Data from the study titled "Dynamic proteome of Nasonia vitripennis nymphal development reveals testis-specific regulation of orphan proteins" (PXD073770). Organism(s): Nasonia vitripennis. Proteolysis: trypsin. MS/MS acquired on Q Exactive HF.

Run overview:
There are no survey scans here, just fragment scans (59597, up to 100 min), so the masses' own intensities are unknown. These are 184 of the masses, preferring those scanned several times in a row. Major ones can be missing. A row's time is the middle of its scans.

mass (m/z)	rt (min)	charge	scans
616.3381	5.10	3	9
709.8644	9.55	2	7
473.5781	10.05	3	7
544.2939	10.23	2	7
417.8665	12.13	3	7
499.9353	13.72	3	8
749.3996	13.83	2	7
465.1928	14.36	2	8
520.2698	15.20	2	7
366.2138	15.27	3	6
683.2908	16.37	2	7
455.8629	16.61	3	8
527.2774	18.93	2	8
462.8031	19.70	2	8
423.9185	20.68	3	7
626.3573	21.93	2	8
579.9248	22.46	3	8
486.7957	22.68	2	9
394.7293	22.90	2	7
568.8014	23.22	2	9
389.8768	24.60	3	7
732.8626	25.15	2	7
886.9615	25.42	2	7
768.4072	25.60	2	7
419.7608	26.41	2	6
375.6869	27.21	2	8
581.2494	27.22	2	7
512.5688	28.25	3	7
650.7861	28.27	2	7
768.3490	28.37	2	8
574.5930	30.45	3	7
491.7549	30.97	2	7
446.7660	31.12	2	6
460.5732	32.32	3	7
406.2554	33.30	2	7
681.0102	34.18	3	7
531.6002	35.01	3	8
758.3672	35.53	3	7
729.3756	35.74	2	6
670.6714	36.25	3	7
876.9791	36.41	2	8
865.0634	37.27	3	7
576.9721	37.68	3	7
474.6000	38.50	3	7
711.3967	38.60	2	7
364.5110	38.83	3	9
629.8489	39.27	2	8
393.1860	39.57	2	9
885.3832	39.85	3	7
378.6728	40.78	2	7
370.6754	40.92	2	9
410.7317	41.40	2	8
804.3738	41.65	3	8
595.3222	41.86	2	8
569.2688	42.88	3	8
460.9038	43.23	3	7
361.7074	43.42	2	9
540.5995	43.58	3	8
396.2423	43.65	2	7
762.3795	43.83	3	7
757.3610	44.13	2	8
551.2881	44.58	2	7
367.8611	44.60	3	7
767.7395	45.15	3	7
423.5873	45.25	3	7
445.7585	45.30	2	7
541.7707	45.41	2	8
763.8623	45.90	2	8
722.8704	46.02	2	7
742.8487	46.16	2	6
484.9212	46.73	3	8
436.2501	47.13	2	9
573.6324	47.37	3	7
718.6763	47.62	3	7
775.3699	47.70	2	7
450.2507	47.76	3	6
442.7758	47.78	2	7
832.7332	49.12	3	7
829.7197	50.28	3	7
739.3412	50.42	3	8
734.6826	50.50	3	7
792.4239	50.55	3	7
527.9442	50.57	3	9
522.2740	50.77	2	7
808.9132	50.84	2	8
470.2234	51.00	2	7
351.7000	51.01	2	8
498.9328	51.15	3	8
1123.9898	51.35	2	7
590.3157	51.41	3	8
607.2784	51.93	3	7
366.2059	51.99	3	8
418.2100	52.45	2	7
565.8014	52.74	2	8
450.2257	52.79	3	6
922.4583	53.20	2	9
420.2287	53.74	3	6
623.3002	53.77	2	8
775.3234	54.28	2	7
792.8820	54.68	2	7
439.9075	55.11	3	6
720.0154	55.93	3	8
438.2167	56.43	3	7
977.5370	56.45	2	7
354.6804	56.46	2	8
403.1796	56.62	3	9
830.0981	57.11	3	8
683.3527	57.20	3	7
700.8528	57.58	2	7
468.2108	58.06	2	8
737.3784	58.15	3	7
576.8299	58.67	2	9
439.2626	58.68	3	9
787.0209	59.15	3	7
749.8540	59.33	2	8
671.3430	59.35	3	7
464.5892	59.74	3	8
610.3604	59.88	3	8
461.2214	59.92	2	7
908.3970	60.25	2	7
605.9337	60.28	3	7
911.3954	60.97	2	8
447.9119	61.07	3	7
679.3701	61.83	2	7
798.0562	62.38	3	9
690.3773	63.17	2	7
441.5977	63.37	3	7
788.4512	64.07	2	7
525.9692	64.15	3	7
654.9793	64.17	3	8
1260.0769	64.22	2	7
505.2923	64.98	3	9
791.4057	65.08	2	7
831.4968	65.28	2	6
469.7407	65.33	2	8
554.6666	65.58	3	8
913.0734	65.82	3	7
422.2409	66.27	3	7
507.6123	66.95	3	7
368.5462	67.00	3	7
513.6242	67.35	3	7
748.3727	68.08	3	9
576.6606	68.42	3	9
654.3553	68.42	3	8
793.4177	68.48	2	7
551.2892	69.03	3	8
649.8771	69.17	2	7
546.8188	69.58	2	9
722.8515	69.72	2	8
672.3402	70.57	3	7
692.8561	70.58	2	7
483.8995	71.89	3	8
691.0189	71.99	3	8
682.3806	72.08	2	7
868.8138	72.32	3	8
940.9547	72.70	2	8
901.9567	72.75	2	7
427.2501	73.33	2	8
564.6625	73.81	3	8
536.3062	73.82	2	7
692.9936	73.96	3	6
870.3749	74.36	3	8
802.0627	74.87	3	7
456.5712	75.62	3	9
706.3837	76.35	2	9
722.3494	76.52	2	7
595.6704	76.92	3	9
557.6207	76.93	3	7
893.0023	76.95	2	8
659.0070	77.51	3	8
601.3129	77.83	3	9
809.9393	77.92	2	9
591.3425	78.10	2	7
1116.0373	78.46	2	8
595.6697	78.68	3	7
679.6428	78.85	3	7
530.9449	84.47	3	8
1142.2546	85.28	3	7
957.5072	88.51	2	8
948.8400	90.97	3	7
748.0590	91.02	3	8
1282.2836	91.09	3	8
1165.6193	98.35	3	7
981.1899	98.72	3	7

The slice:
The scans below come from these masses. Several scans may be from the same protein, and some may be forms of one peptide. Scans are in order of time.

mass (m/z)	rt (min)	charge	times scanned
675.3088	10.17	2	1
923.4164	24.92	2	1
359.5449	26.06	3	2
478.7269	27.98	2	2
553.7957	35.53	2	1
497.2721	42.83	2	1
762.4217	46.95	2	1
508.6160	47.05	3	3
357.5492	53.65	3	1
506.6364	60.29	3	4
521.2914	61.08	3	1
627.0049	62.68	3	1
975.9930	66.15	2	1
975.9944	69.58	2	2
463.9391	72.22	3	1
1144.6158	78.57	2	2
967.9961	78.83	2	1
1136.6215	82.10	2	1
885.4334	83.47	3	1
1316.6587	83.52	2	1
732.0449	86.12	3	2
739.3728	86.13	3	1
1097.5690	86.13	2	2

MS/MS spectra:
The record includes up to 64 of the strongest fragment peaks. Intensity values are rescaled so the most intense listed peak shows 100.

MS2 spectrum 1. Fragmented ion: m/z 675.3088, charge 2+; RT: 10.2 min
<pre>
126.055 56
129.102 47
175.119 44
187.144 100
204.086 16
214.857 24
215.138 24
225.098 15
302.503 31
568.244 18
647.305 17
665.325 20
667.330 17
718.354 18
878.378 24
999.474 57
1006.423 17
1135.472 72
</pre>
Annotated peaks: y1 +R at 175.119, y5 at 647.305, y6 +A at 718.354, y7 +C(+57.02) at 878.378, y8 +Q at 1006.423, y9 +E at 1135.472, y9++ at 568.244, b2 +TI at 215.138, a2 at 187.144
Peptide candidates:
1. TIEQC(+57.02)ANDKDR [very high]
From: Death domain-containing protein (A0A7M7HAC6)

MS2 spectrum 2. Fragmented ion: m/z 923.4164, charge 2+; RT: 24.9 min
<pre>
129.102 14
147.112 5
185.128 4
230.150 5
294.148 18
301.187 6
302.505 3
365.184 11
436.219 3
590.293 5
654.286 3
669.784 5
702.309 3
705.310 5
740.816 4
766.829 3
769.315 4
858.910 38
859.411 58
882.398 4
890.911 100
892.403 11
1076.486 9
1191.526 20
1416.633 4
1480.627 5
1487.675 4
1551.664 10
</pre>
Annotated peaks: nothing assigned
Peptide candidates: none found

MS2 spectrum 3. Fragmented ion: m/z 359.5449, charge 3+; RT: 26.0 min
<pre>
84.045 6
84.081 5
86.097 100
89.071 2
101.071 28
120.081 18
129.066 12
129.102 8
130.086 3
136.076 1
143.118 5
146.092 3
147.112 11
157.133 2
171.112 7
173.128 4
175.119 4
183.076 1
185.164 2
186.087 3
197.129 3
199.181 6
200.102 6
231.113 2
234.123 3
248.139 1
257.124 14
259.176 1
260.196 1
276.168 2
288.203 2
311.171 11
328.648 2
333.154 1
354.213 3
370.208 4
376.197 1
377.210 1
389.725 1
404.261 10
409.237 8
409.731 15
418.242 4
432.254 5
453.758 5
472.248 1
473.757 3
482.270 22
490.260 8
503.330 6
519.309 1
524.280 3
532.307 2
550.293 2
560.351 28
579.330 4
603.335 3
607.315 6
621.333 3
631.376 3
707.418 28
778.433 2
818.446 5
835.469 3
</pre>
Annotated peaks: y1 +K at 147.112, y3 +TR at 404.261, y4 +V at 503.330, y5 +G at 560.351, y6 +F at 707.418, y6++ at 354.213, y7 +Q at 835.469, y7++ at 418.242, y8++ +A at 453.758, y9++ +G at 482.270, b2 +LG at 171.112, b4 +AQ at 370.208, y1-H2O at 129.102, y1-NH3 at 130.086, y7-NH3 at 818.446, y7-H2O++ at 409.237, y7-NH3++ at 409.731, y9-NH3++ at 473.757, a2 at 143.118, int. GA at 129.066, int. AQ at 200.102, int. GAQ at 257.124, int. QFG at 333.154, Imm-Q-NH3 at 84.045, Imm-K-NH3 at 84.081, Imm-L/I at 86.097, Imm-Q at 101.071, Imm-F at 120.081
Peptide candidates:
1. LGAQFGVTRK [very high]
From: Uncharacterized protein (100115937, A0A7M7GG25)

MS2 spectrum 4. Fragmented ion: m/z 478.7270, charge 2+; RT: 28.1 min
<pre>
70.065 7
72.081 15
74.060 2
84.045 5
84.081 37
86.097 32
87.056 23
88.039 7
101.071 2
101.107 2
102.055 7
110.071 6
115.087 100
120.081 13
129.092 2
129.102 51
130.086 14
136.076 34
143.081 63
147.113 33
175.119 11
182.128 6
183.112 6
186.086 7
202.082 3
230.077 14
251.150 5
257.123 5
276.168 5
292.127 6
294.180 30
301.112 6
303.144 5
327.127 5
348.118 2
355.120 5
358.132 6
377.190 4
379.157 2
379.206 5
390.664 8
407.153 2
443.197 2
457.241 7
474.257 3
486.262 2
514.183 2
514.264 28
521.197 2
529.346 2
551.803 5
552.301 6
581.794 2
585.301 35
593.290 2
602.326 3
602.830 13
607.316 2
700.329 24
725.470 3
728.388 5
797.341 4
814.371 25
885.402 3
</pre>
Annotated peaks: y1 +K at 147.113, y2 +F at 294.180, y3 +Y at 457.241, y4 +G at 514.264, y5 +A at 585.301, y6 +D at 700.329, y7 +N at 814.371, y8 +A at 885.402, b2 +AA at 143.081, b3 +N at 257.123, y1-H2O at 129.102, y1-NH3 at 130.086, y2-H2O at 276.168, y7-NH3 at 797.341, b4-NH3 at 355.120, a2 at 115.087, int. AN at 186.086, int. ND-CO at 202.082, int. ND at 230.077, int. AGY at 292.127, int. AND at 301.112, int. NDAG at 358.132, int. DAGY at 407.153, Imm-K-NH3 at 84.081, Imm-N at 87.056, Imm-D at 88.039, Imm-K at 101.107, Imm-F at 120.081, Imm-Y at 136.076
Peptide candidates:
1. AANDAGYFK [very high]
From: Uncharacterized protein (100115937, A0A7M7GG25)

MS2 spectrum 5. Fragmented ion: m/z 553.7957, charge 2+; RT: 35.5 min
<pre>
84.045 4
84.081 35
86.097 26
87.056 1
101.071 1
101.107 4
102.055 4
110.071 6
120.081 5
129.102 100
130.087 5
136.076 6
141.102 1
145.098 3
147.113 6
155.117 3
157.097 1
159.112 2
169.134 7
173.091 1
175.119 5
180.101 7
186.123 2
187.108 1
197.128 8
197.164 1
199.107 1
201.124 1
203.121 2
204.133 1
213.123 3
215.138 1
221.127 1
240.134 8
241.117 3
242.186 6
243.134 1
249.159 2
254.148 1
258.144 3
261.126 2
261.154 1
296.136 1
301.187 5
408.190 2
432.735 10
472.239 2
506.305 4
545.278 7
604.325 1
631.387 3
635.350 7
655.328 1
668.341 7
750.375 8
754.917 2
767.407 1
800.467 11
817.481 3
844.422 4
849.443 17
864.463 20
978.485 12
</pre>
Annotated peaks: y1 +R at 175.119, y4 +FAL at 506.305, y5 +E at 635.350, y6 +D at 750.375, y7 +V at 849.443, y8 +E at 978.485, b2 +KE at 258.144, b4 +VD at 472.239, b2-H2O at 240.134, b2-NH3 at 241.117, a1 at 101.107, p-NH3++ at 545.278, Imm-E-H2O at 84.045, Imm-K-NH3 at 84.081, Imm-L/I at 86.097, Imm-E at 102.055, Imm-F at 120.081
Peptide candidates:
1. KEVDEFALR [very high]
From: Uncharacterized protein (100115937, A0A7M7GG25)
Probably mixed in: IKPVLFM(+15.99)NK (2+, m/z 553.33): y1 at 147.113, b2 at 242.186, y2 at 261.154, y3 at 408.190, y5 at 668.341, y6 at 767.407, y7 at 864.463

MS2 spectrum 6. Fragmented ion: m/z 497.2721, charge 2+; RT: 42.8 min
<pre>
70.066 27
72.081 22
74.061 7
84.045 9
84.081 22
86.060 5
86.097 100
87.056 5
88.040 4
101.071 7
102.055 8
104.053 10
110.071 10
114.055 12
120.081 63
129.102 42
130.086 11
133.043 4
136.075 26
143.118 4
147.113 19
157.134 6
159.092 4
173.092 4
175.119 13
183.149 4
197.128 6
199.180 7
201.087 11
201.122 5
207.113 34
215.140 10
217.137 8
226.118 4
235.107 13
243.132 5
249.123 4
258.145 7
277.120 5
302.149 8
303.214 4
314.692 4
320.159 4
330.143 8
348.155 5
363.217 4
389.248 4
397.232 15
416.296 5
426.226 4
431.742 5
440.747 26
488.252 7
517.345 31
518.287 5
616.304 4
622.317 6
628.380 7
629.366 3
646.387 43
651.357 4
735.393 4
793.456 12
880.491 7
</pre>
Annotated peaks: y1 +K at 147.113, y2 +R at 303.214, y3 +L at 416.296, y4 +T at 517.345, y5 +E at 646.387, y6 +F at 793.456, y6++ at 397.232, y7 +S at 880.491, y7++ at 440.747, b1 +(+42.01)-A at 114.055, b2 +S at 201.087, b3 +F at 348.155, y1-H2O at 129.102, y1-NH3 at 130.086, y5-H2O at 628.380, y5-NH3 at 629.366, y5-H2O++ at 314.692, y7-H2O++ at 431.742, b3-H2O at 330.143, a1 at 86.060, a2 at 173.092, a3 at 320.159, int. TL-H2O at 197.128, int. SF-CO at 207.113, int. TL at 215.140, int. SF at 235.107, int. FE-CO at 249.123, int. FE at 277.120, Imm-T at 74.061, Imm-E-H2O at 84.045, Imm-K-NH3 at 84.081, Imm-L/I at 86.097, Imm-E at 102.055, Imm-F at 120.081
Peptide candidates:
1. (+42.01)-ASFETLRK [very high]
From: Death domain-containing protein (A0A7M7HAC6)

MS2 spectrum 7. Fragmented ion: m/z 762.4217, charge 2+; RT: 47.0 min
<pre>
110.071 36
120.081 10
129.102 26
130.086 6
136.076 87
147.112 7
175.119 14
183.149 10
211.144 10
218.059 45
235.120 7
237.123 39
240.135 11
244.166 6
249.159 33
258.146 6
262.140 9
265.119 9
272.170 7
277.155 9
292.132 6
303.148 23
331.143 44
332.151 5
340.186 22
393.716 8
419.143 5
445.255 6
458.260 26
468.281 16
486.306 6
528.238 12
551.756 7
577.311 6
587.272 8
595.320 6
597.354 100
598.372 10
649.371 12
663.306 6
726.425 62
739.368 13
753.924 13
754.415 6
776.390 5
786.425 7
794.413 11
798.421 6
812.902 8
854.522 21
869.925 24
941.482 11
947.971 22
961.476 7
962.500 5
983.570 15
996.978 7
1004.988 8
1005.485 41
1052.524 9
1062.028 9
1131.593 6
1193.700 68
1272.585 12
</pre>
Annotated peaks: y1 +R at 175.119, y4 +GVN at 445.255, y7 +PAL at 726.425, y8 +K at 854.522, y9 +E at 983.570, y11 +PL at 1193.700, y11++ at 597.354, b2 +C(+57.02)G at 218.059, b3 +I at 331.143, b7 at 798.421, a3 at 303.148, int. PLE at 340.186, int. PLEK at 468.281
Peptide candidates:
1. C(+57.02)GIPLEKPALGVNR [very high]
From: Uncharacterized protein (100115937, A0A7M7GG25)

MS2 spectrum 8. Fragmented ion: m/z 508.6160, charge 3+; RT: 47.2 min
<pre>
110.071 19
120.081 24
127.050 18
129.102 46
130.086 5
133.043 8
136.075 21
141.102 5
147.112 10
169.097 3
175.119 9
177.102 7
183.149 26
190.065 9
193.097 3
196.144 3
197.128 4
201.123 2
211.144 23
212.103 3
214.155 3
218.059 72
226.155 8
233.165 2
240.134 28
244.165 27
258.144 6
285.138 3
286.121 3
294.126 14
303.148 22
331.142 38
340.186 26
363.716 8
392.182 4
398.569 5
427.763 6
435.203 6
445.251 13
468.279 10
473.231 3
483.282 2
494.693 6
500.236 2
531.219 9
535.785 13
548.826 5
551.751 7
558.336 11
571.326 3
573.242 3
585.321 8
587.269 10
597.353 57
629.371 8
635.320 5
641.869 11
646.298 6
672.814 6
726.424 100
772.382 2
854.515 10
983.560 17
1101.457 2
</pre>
Same neutral mass as scan 7, in a different charge state and at about the same time. The peaks in common include scan 7's b2, b3, y1, y4, y7, y8, y9 and y11++.
Annotated peaks: y1 +R at 175.119, y4 +GVN at 445.251, y5 +L at 558.336, y6 +A at 629.371, y7 +P at 726.424, y7++ at 363.716, y8 +K at 854.515, y8++ at 427.763, y9 +E at 983.560, y10++ +L at 548.826, y11++ +P at 597.353, y11+++ at 398.569, b2 +C(+57.02)G at 218.059, b3 +I at 331.142, y9-H2O++ at 483.282, a1 at 133.043, a2 at 190.065, a3 at 303.148, int. PA-CO at 141.102, int. PA at 169.097, int. IP-CO at 183.149, int. IP at 211.144, int. KP at 226.155, int. EK-H2O at 240.134, int. EK at 258.144, int. PLE at 340.186, int. PLEK at 468.279
Peptide candidates:
1. C(+57.02)GIPLEKPALGVNR [very high]
From: Uncharacterized protein (100115937, A0A7M7GG25)

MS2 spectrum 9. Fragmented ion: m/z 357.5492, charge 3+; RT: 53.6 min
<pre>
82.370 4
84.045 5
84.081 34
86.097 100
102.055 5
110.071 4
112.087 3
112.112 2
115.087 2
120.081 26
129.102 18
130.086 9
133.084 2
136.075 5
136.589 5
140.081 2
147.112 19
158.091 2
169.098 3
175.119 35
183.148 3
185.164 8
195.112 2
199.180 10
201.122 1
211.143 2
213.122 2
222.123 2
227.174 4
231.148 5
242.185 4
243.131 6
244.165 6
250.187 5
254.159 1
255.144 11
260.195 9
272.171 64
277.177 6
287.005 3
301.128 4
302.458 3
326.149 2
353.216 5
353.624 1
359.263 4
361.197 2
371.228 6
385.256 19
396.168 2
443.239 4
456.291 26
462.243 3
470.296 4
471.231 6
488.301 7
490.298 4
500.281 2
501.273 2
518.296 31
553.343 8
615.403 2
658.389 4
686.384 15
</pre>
Annotated peaks: y1 +R at 175.119, y2 +P at 272.171, y2++ at 136.589, y3 +I at 385.256, y4 +A at 456.291, y5 +P at 553.343, y5++ at 277.177, b2 +KL at 242.185, b3 +E at 371.228, b4 +F at 518.296, b6 +PA at 686.384, y1-NH3 at 158.091, y2-H2O at 254.159, y2-NH3 at 255.144, b3-H2O at 353.216, b4-H2O at 500.281, b4-NH3 at 501.273, a4 at 490.298, a6 at 658.389, int. PA at 169.098, int. IP-CO at 183.148, int. IP at 211.143, int. LE at 243.131, Imm-E-H2O at 84.045, Imm-K-NH3 at 84.081, Imm-L/I at 86.097, Imm-E at 102.055, Imm-R-NH3 at 112.087, Imm-F at 120.081
Peptide candidates:
1. KLEFPAIPR [very high]
From: Serine-threonine kinase receptor-associated protein (100118098, A0A7M7G1Q3)

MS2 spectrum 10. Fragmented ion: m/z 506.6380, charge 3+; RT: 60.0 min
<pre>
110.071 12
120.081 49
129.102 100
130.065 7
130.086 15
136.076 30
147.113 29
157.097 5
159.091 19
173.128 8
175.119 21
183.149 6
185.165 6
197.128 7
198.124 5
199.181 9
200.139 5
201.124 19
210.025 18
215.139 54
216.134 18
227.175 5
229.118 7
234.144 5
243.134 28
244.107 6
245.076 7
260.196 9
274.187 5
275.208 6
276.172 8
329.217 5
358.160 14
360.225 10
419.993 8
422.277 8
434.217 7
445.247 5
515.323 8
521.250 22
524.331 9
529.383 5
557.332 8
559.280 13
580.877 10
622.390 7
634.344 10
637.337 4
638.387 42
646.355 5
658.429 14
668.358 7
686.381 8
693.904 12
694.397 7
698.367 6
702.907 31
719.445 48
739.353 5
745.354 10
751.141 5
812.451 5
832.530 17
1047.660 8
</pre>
Annotated peaks: y1 +K at 147.113, y2 +K at 275.208, y3 +F at 422.277, y5 +SI at 622.390, y6 +P at 719.445, y6++ at 360.225, y7 +L at 832.530, y9 +SK at 1047.660, y9++ at 524.331, y10++ +L at 580.877, y11++ +D at 638.387, y12++ +E at 702.907, b2 +IE at 243.134, b3 +D at 358.160, y1-H2O at 129.102, y1-NH3 at 130.086, y9-H2O++ at 515.323, y12-H2O++ at 693.904, y12-NH3++ at 694.397, b6-H2O at 668.358, a2 at 215.139, int. LS-CO at 173.128, int. SK-H2O at 198.124, int. LS at 201.124, int. SK at 216.134, int. DL at 229.118, int. ED at 245.076, int. FK at 276.172, int. LSK at 329.217, int. PSIF at 445.247, Imm-F at 120.081
Peptide candidates:
1. IEDLSKLPSIFKK [very high]
From: Uncharacterized protein (100115937, A0A7M7GG25)

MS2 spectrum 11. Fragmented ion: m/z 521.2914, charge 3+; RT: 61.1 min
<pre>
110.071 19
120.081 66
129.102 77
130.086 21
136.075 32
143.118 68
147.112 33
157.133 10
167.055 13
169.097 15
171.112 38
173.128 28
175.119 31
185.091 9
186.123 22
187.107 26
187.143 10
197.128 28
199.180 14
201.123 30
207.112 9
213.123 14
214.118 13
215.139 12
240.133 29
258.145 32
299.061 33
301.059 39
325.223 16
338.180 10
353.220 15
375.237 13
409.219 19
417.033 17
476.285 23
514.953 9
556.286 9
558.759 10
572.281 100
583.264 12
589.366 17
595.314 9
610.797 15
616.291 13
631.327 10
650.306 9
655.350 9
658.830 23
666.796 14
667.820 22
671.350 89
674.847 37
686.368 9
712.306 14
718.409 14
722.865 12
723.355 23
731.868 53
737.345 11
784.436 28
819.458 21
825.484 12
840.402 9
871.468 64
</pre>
Annotated peaks: nothing assigned
Peptide candidates: not identified

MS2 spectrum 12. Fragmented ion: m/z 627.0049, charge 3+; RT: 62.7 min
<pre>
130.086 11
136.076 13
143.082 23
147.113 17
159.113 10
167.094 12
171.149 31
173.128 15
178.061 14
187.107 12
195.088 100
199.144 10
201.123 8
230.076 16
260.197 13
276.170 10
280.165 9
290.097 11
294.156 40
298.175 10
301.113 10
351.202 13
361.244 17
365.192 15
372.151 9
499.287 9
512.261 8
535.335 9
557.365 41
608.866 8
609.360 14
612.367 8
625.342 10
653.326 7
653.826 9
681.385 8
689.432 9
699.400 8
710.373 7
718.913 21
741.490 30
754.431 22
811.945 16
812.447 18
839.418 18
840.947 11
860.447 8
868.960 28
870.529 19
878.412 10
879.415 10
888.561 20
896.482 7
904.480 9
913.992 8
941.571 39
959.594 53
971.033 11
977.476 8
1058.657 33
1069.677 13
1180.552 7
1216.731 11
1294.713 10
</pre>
Compared with scan 4, the neutral mass is about 922.55 Da heavier. The peaks in common include that scan's b2 and y1. Moved by the same mass: scan 4's y2 to 1216.731 (y11 here).
Annotated peaks: y1 +K at 147.113, y2 +L at 260.197, y3 +T at 361.244, y5 +PV at 557.365, y7 +IA at 741.490, y8 +E at 870.529, y9 +A at 941.571, y10++ +K at 535.335, y11 +F at 1216.731, y11++ at 608.866, y13++ +GY at 718.913, y14++ +A at 754.431, y15++ +D at 811.945, y16++ +N at 868.960, y17++ +A at 904.480, b2 +AA at 143.082, b4 +ND at 372.151, y1-NH3 at 130.086, y16-NH3++ at 860.447, int. PVT-H2O at 280.165, int. PVT at 298.175, int. AND at 301.113, Imm-Y at 136.076, y15++ M+1 at 812.447
Peptide candidates:
1. AANDAGYFKAEIAPVTLK [very high]
From: Uncharacterized protein (100115937, A0A7M7GG25)

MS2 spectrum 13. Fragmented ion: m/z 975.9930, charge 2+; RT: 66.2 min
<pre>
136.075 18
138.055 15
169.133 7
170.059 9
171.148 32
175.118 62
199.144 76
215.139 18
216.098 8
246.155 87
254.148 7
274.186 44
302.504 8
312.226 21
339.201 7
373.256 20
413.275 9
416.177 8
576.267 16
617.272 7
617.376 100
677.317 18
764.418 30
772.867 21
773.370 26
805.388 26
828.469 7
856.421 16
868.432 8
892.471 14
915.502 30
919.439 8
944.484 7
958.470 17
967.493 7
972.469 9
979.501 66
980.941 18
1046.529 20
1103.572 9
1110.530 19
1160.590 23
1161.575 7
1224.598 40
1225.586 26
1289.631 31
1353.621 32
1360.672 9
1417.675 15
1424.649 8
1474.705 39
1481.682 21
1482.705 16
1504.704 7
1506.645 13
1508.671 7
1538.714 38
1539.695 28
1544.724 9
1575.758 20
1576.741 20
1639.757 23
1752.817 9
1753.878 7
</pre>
Annotated peaks: y1 +R at 175.118, y2 +V at 274.186, y3 +V at 373.256, y5 +PF at 617.376, y6 +M(+15.99) at 764.418, y7 +Q at 892.471, y8 +S at 979.501, y9 +M at 1110.530, y10 +N at 1224.598, y11 +E at 1353.621, y11++ at 677.317, y12 +A at 1424.649, y13 +G at 1481.682, y14 +G at 1538.714, y15 +T at 1639.757, y16 +L at 1752.817, b2 +VV at 199.144, b3 +L at 312.226, b4 +T at 413.275, b10 at 972.469, y7-CH4SO at 828.469, y8-CH4SO at 915.502, y10-CH4SO at 1160.590, y11-CH4SO at 1289.631, y12-CH4SO at 1360.672, y14-CH4SO at 1474.705, y15-CH4SO at 1575.758, a2 at 171.148, a10 at 944.484, int. LT at 215.139, int. SQ at 216.098
Peptide candidates:
1. VVLTGGAENMSQM(+15.99)PFVVR [very high]
From: Uncharacterized protein (100115937, A0A7M7GG25)

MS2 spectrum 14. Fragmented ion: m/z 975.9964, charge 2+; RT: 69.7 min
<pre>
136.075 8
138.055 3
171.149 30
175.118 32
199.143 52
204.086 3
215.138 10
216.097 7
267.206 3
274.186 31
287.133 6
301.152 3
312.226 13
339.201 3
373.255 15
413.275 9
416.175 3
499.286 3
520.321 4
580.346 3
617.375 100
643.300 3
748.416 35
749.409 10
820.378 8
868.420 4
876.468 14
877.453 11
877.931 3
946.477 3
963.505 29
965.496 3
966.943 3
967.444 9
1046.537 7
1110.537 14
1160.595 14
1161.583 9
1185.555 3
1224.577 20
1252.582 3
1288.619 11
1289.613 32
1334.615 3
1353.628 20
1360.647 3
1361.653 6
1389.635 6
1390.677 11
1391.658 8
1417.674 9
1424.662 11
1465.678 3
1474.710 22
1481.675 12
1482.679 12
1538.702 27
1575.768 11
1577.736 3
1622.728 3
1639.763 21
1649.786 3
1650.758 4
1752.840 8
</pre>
Same precursor as scan 13, but 4 min later. A modification may sit on another residue here, which would move the fragments between the two sites. Shared peaks include scan 13's y9, y10, y11, y12, y13, y14, y15 and y16.
Annotated peaks: y1 +R at 175.118, y2 +V at 274.186, y3 +V at 373.255, y4 +F at 520.321, y5 +P at 617.375, y6 +M at 748.416, y7 +Q at 876.468, y8 +S at 963.505, y9 +M(+15.99) at 1110.537, y10 +N at 1224.577, y11 +E at 1353.628, y12 +A at 1424.662, y13 +G at 1481.675, y14 +G at 1538.702, y15 +T at 1639.763, y15++ at 820.378, y16 +L at 1752.840, b2 +VV at 199.143, b3 +L at 312.226, b4 +T at 413.275, b13 at 1334.615, y8-NH3 at 946.477, y9-CH4SO at 1046.537, y14-CH4SO at 1474.710, y15-NH3 at 1622.728, b7-H2O at 580.346, b12-H2O at 1185.555, a2 at 171.149, int. LT at 215.138, int. SQ at 216.097, int. TGGA at 287.133, y13 M+1 at 1482.679
Peptide candidates:
1. VVLTGGAENM(+15.99)SQMPFVVR [very high]
From: Uncharacterized protein (100115937, A0A7M7GG25)

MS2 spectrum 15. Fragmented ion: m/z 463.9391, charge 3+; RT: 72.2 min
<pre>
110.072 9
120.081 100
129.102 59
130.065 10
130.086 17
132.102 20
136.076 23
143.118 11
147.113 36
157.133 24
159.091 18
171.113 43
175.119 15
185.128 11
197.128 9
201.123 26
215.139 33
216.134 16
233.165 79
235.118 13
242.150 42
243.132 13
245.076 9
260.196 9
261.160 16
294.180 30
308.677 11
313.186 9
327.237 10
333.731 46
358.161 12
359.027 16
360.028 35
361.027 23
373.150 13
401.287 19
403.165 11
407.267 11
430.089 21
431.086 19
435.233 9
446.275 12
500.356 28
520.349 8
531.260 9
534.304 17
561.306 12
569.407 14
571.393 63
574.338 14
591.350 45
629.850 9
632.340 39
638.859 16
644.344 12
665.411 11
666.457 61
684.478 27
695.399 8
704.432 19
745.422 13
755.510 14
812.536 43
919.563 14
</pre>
Relative to scan 10, the neutral mass is about 128.10 Da lighter. Shared peaks include scan 10's b2, b3 and y1. Moved by the same mass, divided by the ion's charge: scan 10's y3 to 294.180 (y2 here), y6 to 591.350 (y5 here), y7 to 704.432 (y6 here), y9 to 919.563 (y8 here), y11++ to 574.338 (y10++ here).
Annotated peaks: y1 +K at 147.113, y2 +F at 294.180, y3 +I at 407.267, y5 +PS at 591.350, y6 +L at 704.432, y8 +SK at 919.563, y10++ +DL at 574.338, y11++ +E at 638.859, b2 +IE at 243.132, b3 +D at 358.161, y1-H2O at 129.102, y1-NH3 at 130.086, y11-H2O++ at 629.850, a2 at 215.139, p++ at 695.399, Imm-F at 120.081
Peptide candidates:
1. IEDLSKLPSIFK [very high]
From: Uncharacterized protein (100115937, A0A7M7GG25)
Probably mixed in: LGALAVLIR (2+, m/z 463.31): b2 at 171.113, y1 at 175.119, b3 at 242.150, y3 at 401.287, y4 at 500.356, y5 at 571.393, y6 at 684.478, y7 at 755.510, y8 at 812.536

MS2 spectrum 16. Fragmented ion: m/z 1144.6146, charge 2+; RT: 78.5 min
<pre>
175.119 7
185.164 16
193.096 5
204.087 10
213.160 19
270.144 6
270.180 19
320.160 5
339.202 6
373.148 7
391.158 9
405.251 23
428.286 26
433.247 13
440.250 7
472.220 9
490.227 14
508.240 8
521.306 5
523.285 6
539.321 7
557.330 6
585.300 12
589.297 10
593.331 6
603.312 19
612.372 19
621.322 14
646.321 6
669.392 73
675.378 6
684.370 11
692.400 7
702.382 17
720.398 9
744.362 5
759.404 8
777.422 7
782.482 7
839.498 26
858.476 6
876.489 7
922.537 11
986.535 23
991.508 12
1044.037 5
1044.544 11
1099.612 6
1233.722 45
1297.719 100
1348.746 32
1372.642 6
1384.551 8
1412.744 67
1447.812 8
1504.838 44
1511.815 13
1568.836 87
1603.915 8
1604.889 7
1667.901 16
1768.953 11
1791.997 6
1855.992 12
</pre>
Annotated peaks: y4 at 428.286, y6 +PS at 612.372, y7 +G at 669.392, y8 +I at 782.482, y9 +G at 839.498, y10 +M(+15.99) at 986.535, y11 +I at 1099.612, y13 +PT at 1297.719, y14 +D at 1412.744, y15 +V at 1511.815, y16 +G at 1568.836, y17 +V at 1667.901, y18 +T at 1768.953, y19 +S at 1855.992, b2 +LV at 213.160, b3 +G at 270.180, b4 +Y at 433.247, b6 +ST at 621.322, b7 +V at 720.398, b8 +G at 777.422, b9 +V at 876.489, b10 +D at 991.508, y10-CH4SO at 922.537, y13-CH4SO at 1233.722, y14-CH4SO at 1348.746, y15-CH4SO at 1447.812, y16-CH4SO at 1504.838, y17-CH4SO at 1603.915, y19-CH4SO at 1791.997, b6-H2O at 603.312, b7-H2O at 702.382, b8-H2O at 759.404, b9-H2O at 858.476, a2 at 185.164, a4 at 405.251, a6 at 593.331, a7 at 692.400, int. VGY at 320.160
Peptide candidates:
1. LVGYSTVGVDPTIM(+15.99)GIGPSPAIK [very high]
From: Uncharacterized protein (100115937, A0A7M7GG25)

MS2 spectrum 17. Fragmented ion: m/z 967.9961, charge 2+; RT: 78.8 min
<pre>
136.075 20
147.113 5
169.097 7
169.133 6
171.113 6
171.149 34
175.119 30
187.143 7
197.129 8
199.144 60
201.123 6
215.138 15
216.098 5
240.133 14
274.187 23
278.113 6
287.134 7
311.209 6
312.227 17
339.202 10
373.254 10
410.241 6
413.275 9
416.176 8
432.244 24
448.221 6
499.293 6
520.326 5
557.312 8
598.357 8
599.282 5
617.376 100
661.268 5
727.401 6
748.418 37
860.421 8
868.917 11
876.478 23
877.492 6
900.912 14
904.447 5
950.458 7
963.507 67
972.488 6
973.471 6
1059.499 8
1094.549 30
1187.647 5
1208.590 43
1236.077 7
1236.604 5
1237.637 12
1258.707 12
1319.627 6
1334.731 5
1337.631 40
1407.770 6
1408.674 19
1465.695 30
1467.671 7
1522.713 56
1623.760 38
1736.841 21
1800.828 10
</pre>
Compared with scan 13, this peptide measures about 15.99 Da lighter. Recurring here: that scan's b2, b3, b4, b10, y1, y2, y3 and y5. Shifted by that mass: scan 13's y6 to 748.418, y7 to 876.478, y8 to 963.507, y9 to 1094.549, y10 to 1208.590.
Annotated peaks: y1 +R at 175.119, y2 +V at 274.187, y3 +V at 373.254, y4 +F at 520.326, y5 +P at 617.376, y6 +M at 748.418, y7 +Q at 876.478, y8 +S at 963.507, y9 +M at 1094.549, y10 +N at 1208.590, y11 +E at 1337.631, y12 +A at 1408.674, y13 +G at 1465.695, y14 +G at 1522.713, y15 +T at 1623.760, y16 +L at 1736.841, y16++ at 868.917, b2 +VV at 199.144, b3 +L at 312.227, b4 +T at 413.275, b7 +GGA at 598.357, b8 +E at 727.401, b10 +NM at 972.488, y11-H2O at 1319.627, y16-NH3++ at 860.421, a2 at 171.149, int. LT-CO at 187.143, int. LT-H2O at 197.129, int. LT at 215.138, int. SQ at 216.098, int. TGGA at 287.134
Peptide candidates:
1. VVLTGGAENMSQMPFVVR [very high]
From: Uncharacterized protein (100115937, A0A7M7GG25)

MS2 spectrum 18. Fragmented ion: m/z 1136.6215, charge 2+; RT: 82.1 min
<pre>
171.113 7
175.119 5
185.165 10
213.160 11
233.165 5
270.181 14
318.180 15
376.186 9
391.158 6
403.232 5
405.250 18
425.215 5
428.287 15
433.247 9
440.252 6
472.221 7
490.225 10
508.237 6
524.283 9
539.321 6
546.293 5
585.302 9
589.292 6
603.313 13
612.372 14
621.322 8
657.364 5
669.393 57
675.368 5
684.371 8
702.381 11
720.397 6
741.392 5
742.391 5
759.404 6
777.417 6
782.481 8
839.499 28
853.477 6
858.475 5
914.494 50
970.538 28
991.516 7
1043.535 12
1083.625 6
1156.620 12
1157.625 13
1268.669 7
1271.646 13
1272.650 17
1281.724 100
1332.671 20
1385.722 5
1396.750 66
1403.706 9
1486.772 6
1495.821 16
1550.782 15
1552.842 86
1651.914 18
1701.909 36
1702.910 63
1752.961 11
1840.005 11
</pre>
Compared with scan 16, this peptide measures about 15.99 Da lighter. Shared peaks include scan 16's b7, b8, b10, y4, y6, y7, y8 and y9. Shifted by that mass: that scan's y10 to 970.538, y11 to 1083.625, y13 to 1281.724, y14 to 1396.750, y15 to 1495.821.
Annotated peaks: y4 at 428.287, y6 +PS at 612.372, y7 +G at 669.393, y8 +I at 782.481, y9 +G at 839.499, y10 +M at 970.538, y11 +I at 1083.625, y13 +PT at 1281.724, y14 +D at 1396.750, y15 +V at 1495.821, y16 +G at 1552.842, y17 +V at 1651.914, y18 +T at 1752.961, y19 +S at 1840.005, b2 +LV at 213.160, b3 +G at 270.181, b4 +Y at 433.247, b6 +ST at 621.322, b7 +V at 720.397, b8 +G at 777.417, b10 +VD at 991.516, b6-H2O at 603.313, b7-H2O at 702.381, b8-H2O at 759.404, b9-H2O at 858.475, a2 at 185.165, a4 at 405.250, int. GI at 171.113
Peptide candidates:
1. LVGYSTVGVDPTIMGIGPSPAIK [very high]
From: Uncharacterized protein (100115937, A0A7M7GG25)

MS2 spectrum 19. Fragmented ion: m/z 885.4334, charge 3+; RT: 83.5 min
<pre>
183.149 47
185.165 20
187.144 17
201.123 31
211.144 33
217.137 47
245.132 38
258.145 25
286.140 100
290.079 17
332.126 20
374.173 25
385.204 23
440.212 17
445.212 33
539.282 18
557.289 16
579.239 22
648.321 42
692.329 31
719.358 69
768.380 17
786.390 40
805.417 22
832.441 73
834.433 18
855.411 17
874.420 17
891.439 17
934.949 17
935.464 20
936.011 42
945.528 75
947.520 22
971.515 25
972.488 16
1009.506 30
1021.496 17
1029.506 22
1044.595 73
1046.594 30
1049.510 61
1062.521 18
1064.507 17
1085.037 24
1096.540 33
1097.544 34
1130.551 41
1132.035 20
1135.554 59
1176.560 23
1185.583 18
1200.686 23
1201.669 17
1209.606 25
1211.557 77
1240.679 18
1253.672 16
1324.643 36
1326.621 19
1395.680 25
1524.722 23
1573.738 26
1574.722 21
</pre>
Annotated peaks: y6 at 648.321, y7 +A at 719.358, y8 +L at 832.441, y9 +I at 945.528, y10 +V at 1044.595, y12 +GV at 1200.686, y18++ at 891.439, y19++ +S at 934.949, y22++ +GTA at 1049.510, y23++ +A at 1085.037, y24++ +T at 1135.554, b3 +DGL at 286.140, b4 +V at 385.204, b6 +TA at 557.289, b9 +GTA at 786.390, y25-NH3++ at 1176.560, b6-H2O at 539.282, b9-H2O at 768.380, b10-H2O at 855.411, a3 at 258.145, int. VT at 201.123
Peptide candidates:
1. DGLVTAGTASGVC(+57.02)DGAGVVILASEDAVK with a sodium ion in place of a proton (+21.982 Da) (unlocalised) [low]
From: Uncharacterized protein (100115937, A0A7M7GG25), if the peptide is right

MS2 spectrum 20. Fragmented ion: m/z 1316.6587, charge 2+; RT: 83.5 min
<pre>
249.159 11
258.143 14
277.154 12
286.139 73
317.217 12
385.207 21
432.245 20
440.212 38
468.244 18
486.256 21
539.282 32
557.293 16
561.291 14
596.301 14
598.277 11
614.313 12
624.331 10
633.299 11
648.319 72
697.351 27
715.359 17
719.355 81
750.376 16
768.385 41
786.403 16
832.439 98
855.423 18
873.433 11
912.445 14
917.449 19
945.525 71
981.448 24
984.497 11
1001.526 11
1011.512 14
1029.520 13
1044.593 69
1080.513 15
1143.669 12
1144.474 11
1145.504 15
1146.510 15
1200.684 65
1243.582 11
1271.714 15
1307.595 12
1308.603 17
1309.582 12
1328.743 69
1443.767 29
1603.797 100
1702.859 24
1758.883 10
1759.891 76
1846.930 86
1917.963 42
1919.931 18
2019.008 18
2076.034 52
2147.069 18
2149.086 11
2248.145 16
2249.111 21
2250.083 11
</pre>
Annotated peaks: y3 +AVK at 317.217, y4 +D at 432.245, y5 +E at 561.291, y6 +S at 648.319, y7 +A at 719.355, y8 +L at 832.439, y9 +I at 945.525, y10 +V at 1044.593, y11 +V at 1143.669, y12 +G at 1200.684, y13 +A at 1271.714, y14 +G at 1328.743, y15 +D at 1443.767, y16 +C(+57.02) at 1603.797, y17 +V at 1702.859, y18 +G at 1759.891, y19 +S at 1846.930, y20 +A at 1917.963, y21 +T at 2019.008, y22 +G at 2076.034, y23 +A at 2147.069, b3 +DGL at 286.139, b4 +V at 385.207, b5 +T at 486.256, b6 +A at 557.293, b7 +G at 614.313, b8 +T at 715.359, b9 +A at 786.403, b10 +S at 873.433, b12 +GV at 1029.520, b5-H2O at 468.244, b6-H2O at 539.282, b7-H2O at 596.301, b8-H2O at 697.351, b9-H2O at 768.385, b10-H2O at 855.423, b11-H2O at 912.445, b12-H2O at 1011.512, a3 at 258.143, a12 at 1001.526
Peptide candidates:
1. DGLVTAGTASGVC(+57.02)DGAGVVILASEDAVK [very high]
From: Uncharacterized protein (100115937, A0A7M7GG25)

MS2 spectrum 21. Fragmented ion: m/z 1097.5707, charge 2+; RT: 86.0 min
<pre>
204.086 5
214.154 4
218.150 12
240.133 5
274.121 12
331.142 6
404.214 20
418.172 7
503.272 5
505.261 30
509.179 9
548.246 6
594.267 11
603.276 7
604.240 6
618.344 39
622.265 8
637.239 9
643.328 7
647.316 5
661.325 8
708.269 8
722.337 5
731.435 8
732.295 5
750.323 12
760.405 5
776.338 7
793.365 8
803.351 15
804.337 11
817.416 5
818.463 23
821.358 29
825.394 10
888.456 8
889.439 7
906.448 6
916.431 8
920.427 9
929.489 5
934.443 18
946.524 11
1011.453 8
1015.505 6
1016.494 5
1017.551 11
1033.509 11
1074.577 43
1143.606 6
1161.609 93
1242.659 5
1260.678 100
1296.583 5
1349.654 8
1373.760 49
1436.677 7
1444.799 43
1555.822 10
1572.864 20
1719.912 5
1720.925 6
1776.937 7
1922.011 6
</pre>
Annotated peaks: y2 +AK at 218.150, y4 +GE at 404.214, y5 +T at 505.261, y6 +L at 618.344, y7 +I at 731.435, y8 +S at 818.463, y9 +Q at 946.524, y10 +A at 1017.551, y11 +G at 1074.577, y12 +S at 1161.609, y13 +V at 1260.678, y14 +I at 1373.760, y15 +A at 1444.799, y16 +Q at 1572.864, y17 +F at 1719.912, y18 +G at 1776.937, b2 +LC(+57.02) at 274.121, b3 +G at 331.142, b4 +S at 418.172, b6 +GF at 622.265, b7 +Q at 750.323, b8 +A at 821.358, b9 +I at 934.443, b10 +V at 1033.509, y9-NH3 at 929.489, y12-H2O at 1143.606, y13-H2O at 1242.659, y16-NH3 at 1555.822, b8-H2O at 803.351, b8-NH3 at 804.337, b9-H2O at 916.431, b10-H2O at 1015.505, b10-NH3 at 1016.494, a6 at 594.267, a8 at 793.365, a9 at 906.448, y17 M+1 at 1720.925
Peptide candidates:
1. LC(+57.02)GSGFQAIVSGAQSILTGEAK [high]
From: Uncharacterized protein (100115937, A0A7M7GG25)

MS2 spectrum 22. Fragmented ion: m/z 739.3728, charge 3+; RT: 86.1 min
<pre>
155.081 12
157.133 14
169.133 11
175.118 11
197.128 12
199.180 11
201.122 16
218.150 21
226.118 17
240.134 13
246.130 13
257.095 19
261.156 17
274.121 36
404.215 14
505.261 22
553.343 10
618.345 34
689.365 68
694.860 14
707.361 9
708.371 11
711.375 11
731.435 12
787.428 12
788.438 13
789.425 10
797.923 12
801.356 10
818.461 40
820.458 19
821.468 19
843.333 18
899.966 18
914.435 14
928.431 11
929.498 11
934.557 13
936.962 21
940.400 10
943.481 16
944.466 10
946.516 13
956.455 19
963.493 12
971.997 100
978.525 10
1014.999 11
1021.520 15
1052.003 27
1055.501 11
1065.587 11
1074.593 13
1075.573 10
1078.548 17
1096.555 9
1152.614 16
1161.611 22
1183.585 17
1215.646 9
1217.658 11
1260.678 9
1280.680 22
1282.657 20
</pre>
Annotated peaks: nothing assigned
Peptide candidates: unidentified

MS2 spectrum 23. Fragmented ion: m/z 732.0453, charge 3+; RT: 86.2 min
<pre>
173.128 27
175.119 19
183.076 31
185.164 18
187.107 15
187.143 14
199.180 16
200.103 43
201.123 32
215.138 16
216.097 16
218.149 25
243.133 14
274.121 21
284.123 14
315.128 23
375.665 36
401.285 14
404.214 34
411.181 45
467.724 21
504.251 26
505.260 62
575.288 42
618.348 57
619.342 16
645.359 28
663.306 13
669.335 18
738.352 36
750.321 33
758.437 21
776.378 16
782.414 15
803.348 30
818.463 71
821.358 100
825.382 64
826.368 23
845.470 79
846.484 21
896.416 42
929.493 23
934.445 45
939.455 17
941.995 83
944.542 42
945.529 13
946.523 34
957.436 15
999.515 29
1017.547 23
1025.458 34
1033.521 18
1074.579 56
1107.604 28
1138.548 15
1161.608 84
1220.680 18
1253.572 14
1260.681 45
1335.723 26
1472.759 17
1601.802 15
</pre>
The same neutral mass as scan 21, in a different charge state and at about the same time. Shared peaks include that scan's y5, y6, y8, y9, y10, y11, y12 and y13.
Annotated peaks: y2 +AK at 218.149, y4 +GE at 404.214, y5 +T at 505.260, y6 +L at 618.348, y8 +SI at 818.463, y9 +Q at 946.523, y10 +A at 1017.547, y11 +G at 1074.579, y12 +S at 1161.608, y13 +V at 1260.681, b2 +LC(+57.02) at 274.121, b7 at 750.321, b8 +A at 821.358, b9 +I at 934.445, b10 +V at 1033.521, y2-NH3 at 201.123, y9-NH3 at 929.493, b8-H2O at 803.348, int. SGA at 216.097
Peptide candidates:
1. LC(+57.02)GSGFQAIVSGAQSILTGEAK [very high]
From: Uncharacterized protein (100115937, A0A7M7GG25)

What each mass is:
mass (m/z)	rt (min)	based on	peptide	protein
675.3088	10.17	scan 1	TIEQC(+57.02)ANDKDR	Death domain-containing protein (A0A7M7HAC6)
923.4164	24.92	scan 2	unknown	-
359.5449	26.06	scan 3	LGAQFGVTRK	Uncharacterized protein (A0A7M7GG25)
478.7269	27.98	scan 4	AANDAGYFK	Uncharacterized protein (A0A7M7GG25)
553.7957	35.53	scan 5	KEVDEFALR	Uncharacterized protein (A0A7M7GG25)
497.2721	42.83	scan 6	(+42.01)-ASFETLRK	Death domain-containing protein (A0A7M7HAC6)
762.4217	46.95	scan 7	C(+57.02)GIPLEKPALGVNR	Uncharacterized protein (A0A7M7GG25)
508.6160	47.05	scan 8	C(+57.02)GIPLEKPALGVNR	Uncharacterized protein (A0A7M7GG25)
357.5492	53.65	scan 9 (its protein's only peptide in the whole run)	KLEFPAIPR	Serine-threonine kinase receptor-associated protein (A0A7M7G1Q3) (rests on one peptide)
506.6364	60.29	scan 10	IEDLSKLPSIFKK	Uncharacterized protein (A0A7M7GG25)
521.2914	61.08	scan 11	unknown	-
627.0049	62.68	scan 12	AANDAGYFKAEIAPVTLK	Uncharacterized protein (A0A7M7GG25)
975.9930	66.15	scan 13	VVLTGGAENMSQM(+15.99)PFVVR	Uncharacterized protein (A0A7M7GG25)
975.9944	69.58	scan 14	VVLTGGAENM(+15.99)SQMPFVVR	Uncharacterized protein (A0A7M7GG25)
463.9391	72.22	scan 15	IEDLSKLPSIFK	Uncharacterized protein (A0A7M7GG25)
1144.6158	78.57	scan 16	LVGYSTVGVDPTIM(+15.99)GIGPSPAIK	Uncharacterized protein (A0A7M7GG25)
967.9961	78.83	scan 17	VVLTGGAENMSQMPFVVR	Uncharacterized protein (A0A7M7GG25)
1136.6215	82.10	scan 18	LVGYSTVGVDPTIMGIGPSPAIK	Uncharacterized protein (A0A7M7GG25)
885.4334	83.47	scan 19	DGLVTAGTASGVC(+57.02)DGAGVVILASEDAVK plus a sodium ion in place of a proton (+21.982 Da), site not determined (only a guess)	Uncharacterized protein (A0A7M7GG25), if the peptide is right
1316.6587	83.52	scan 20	DGLVTAGTASGVC(+57.02)DGAGVVILASEDAVK	Uncharacterized protein (A0A7M7GG25)
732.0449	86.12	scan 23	LC(+57.02)GSGFQAIVSGAQSILTGEAK	Uncharacterized protein (A0A7M7GG25)
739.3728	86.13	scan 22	unknown	-
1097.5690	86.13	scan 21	LC(+57.02)GSGFQAIVSGAQSILTGEAK	Uncharacterized protein (A0A7M7GG25)

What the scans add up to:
- Scans 1 and 6: 2 peptides of Death domain-containing protein (A0A7M7HAC6). These scans cover residues 2-9 and 31-41 of its 661 residues.
- Scans 3, 4, 5, 7, 8, 10, 12, 13, 14, 15, 16, 17, 18, 20, 21 and 23: 11 peptides of Uncharacterized protein (100115937, A0A7M7GG25). These scans cover residues 79-132, 170-187, 194-211, 231-271 and 281-303 of its 399 residues. Scan 19 may belong here too.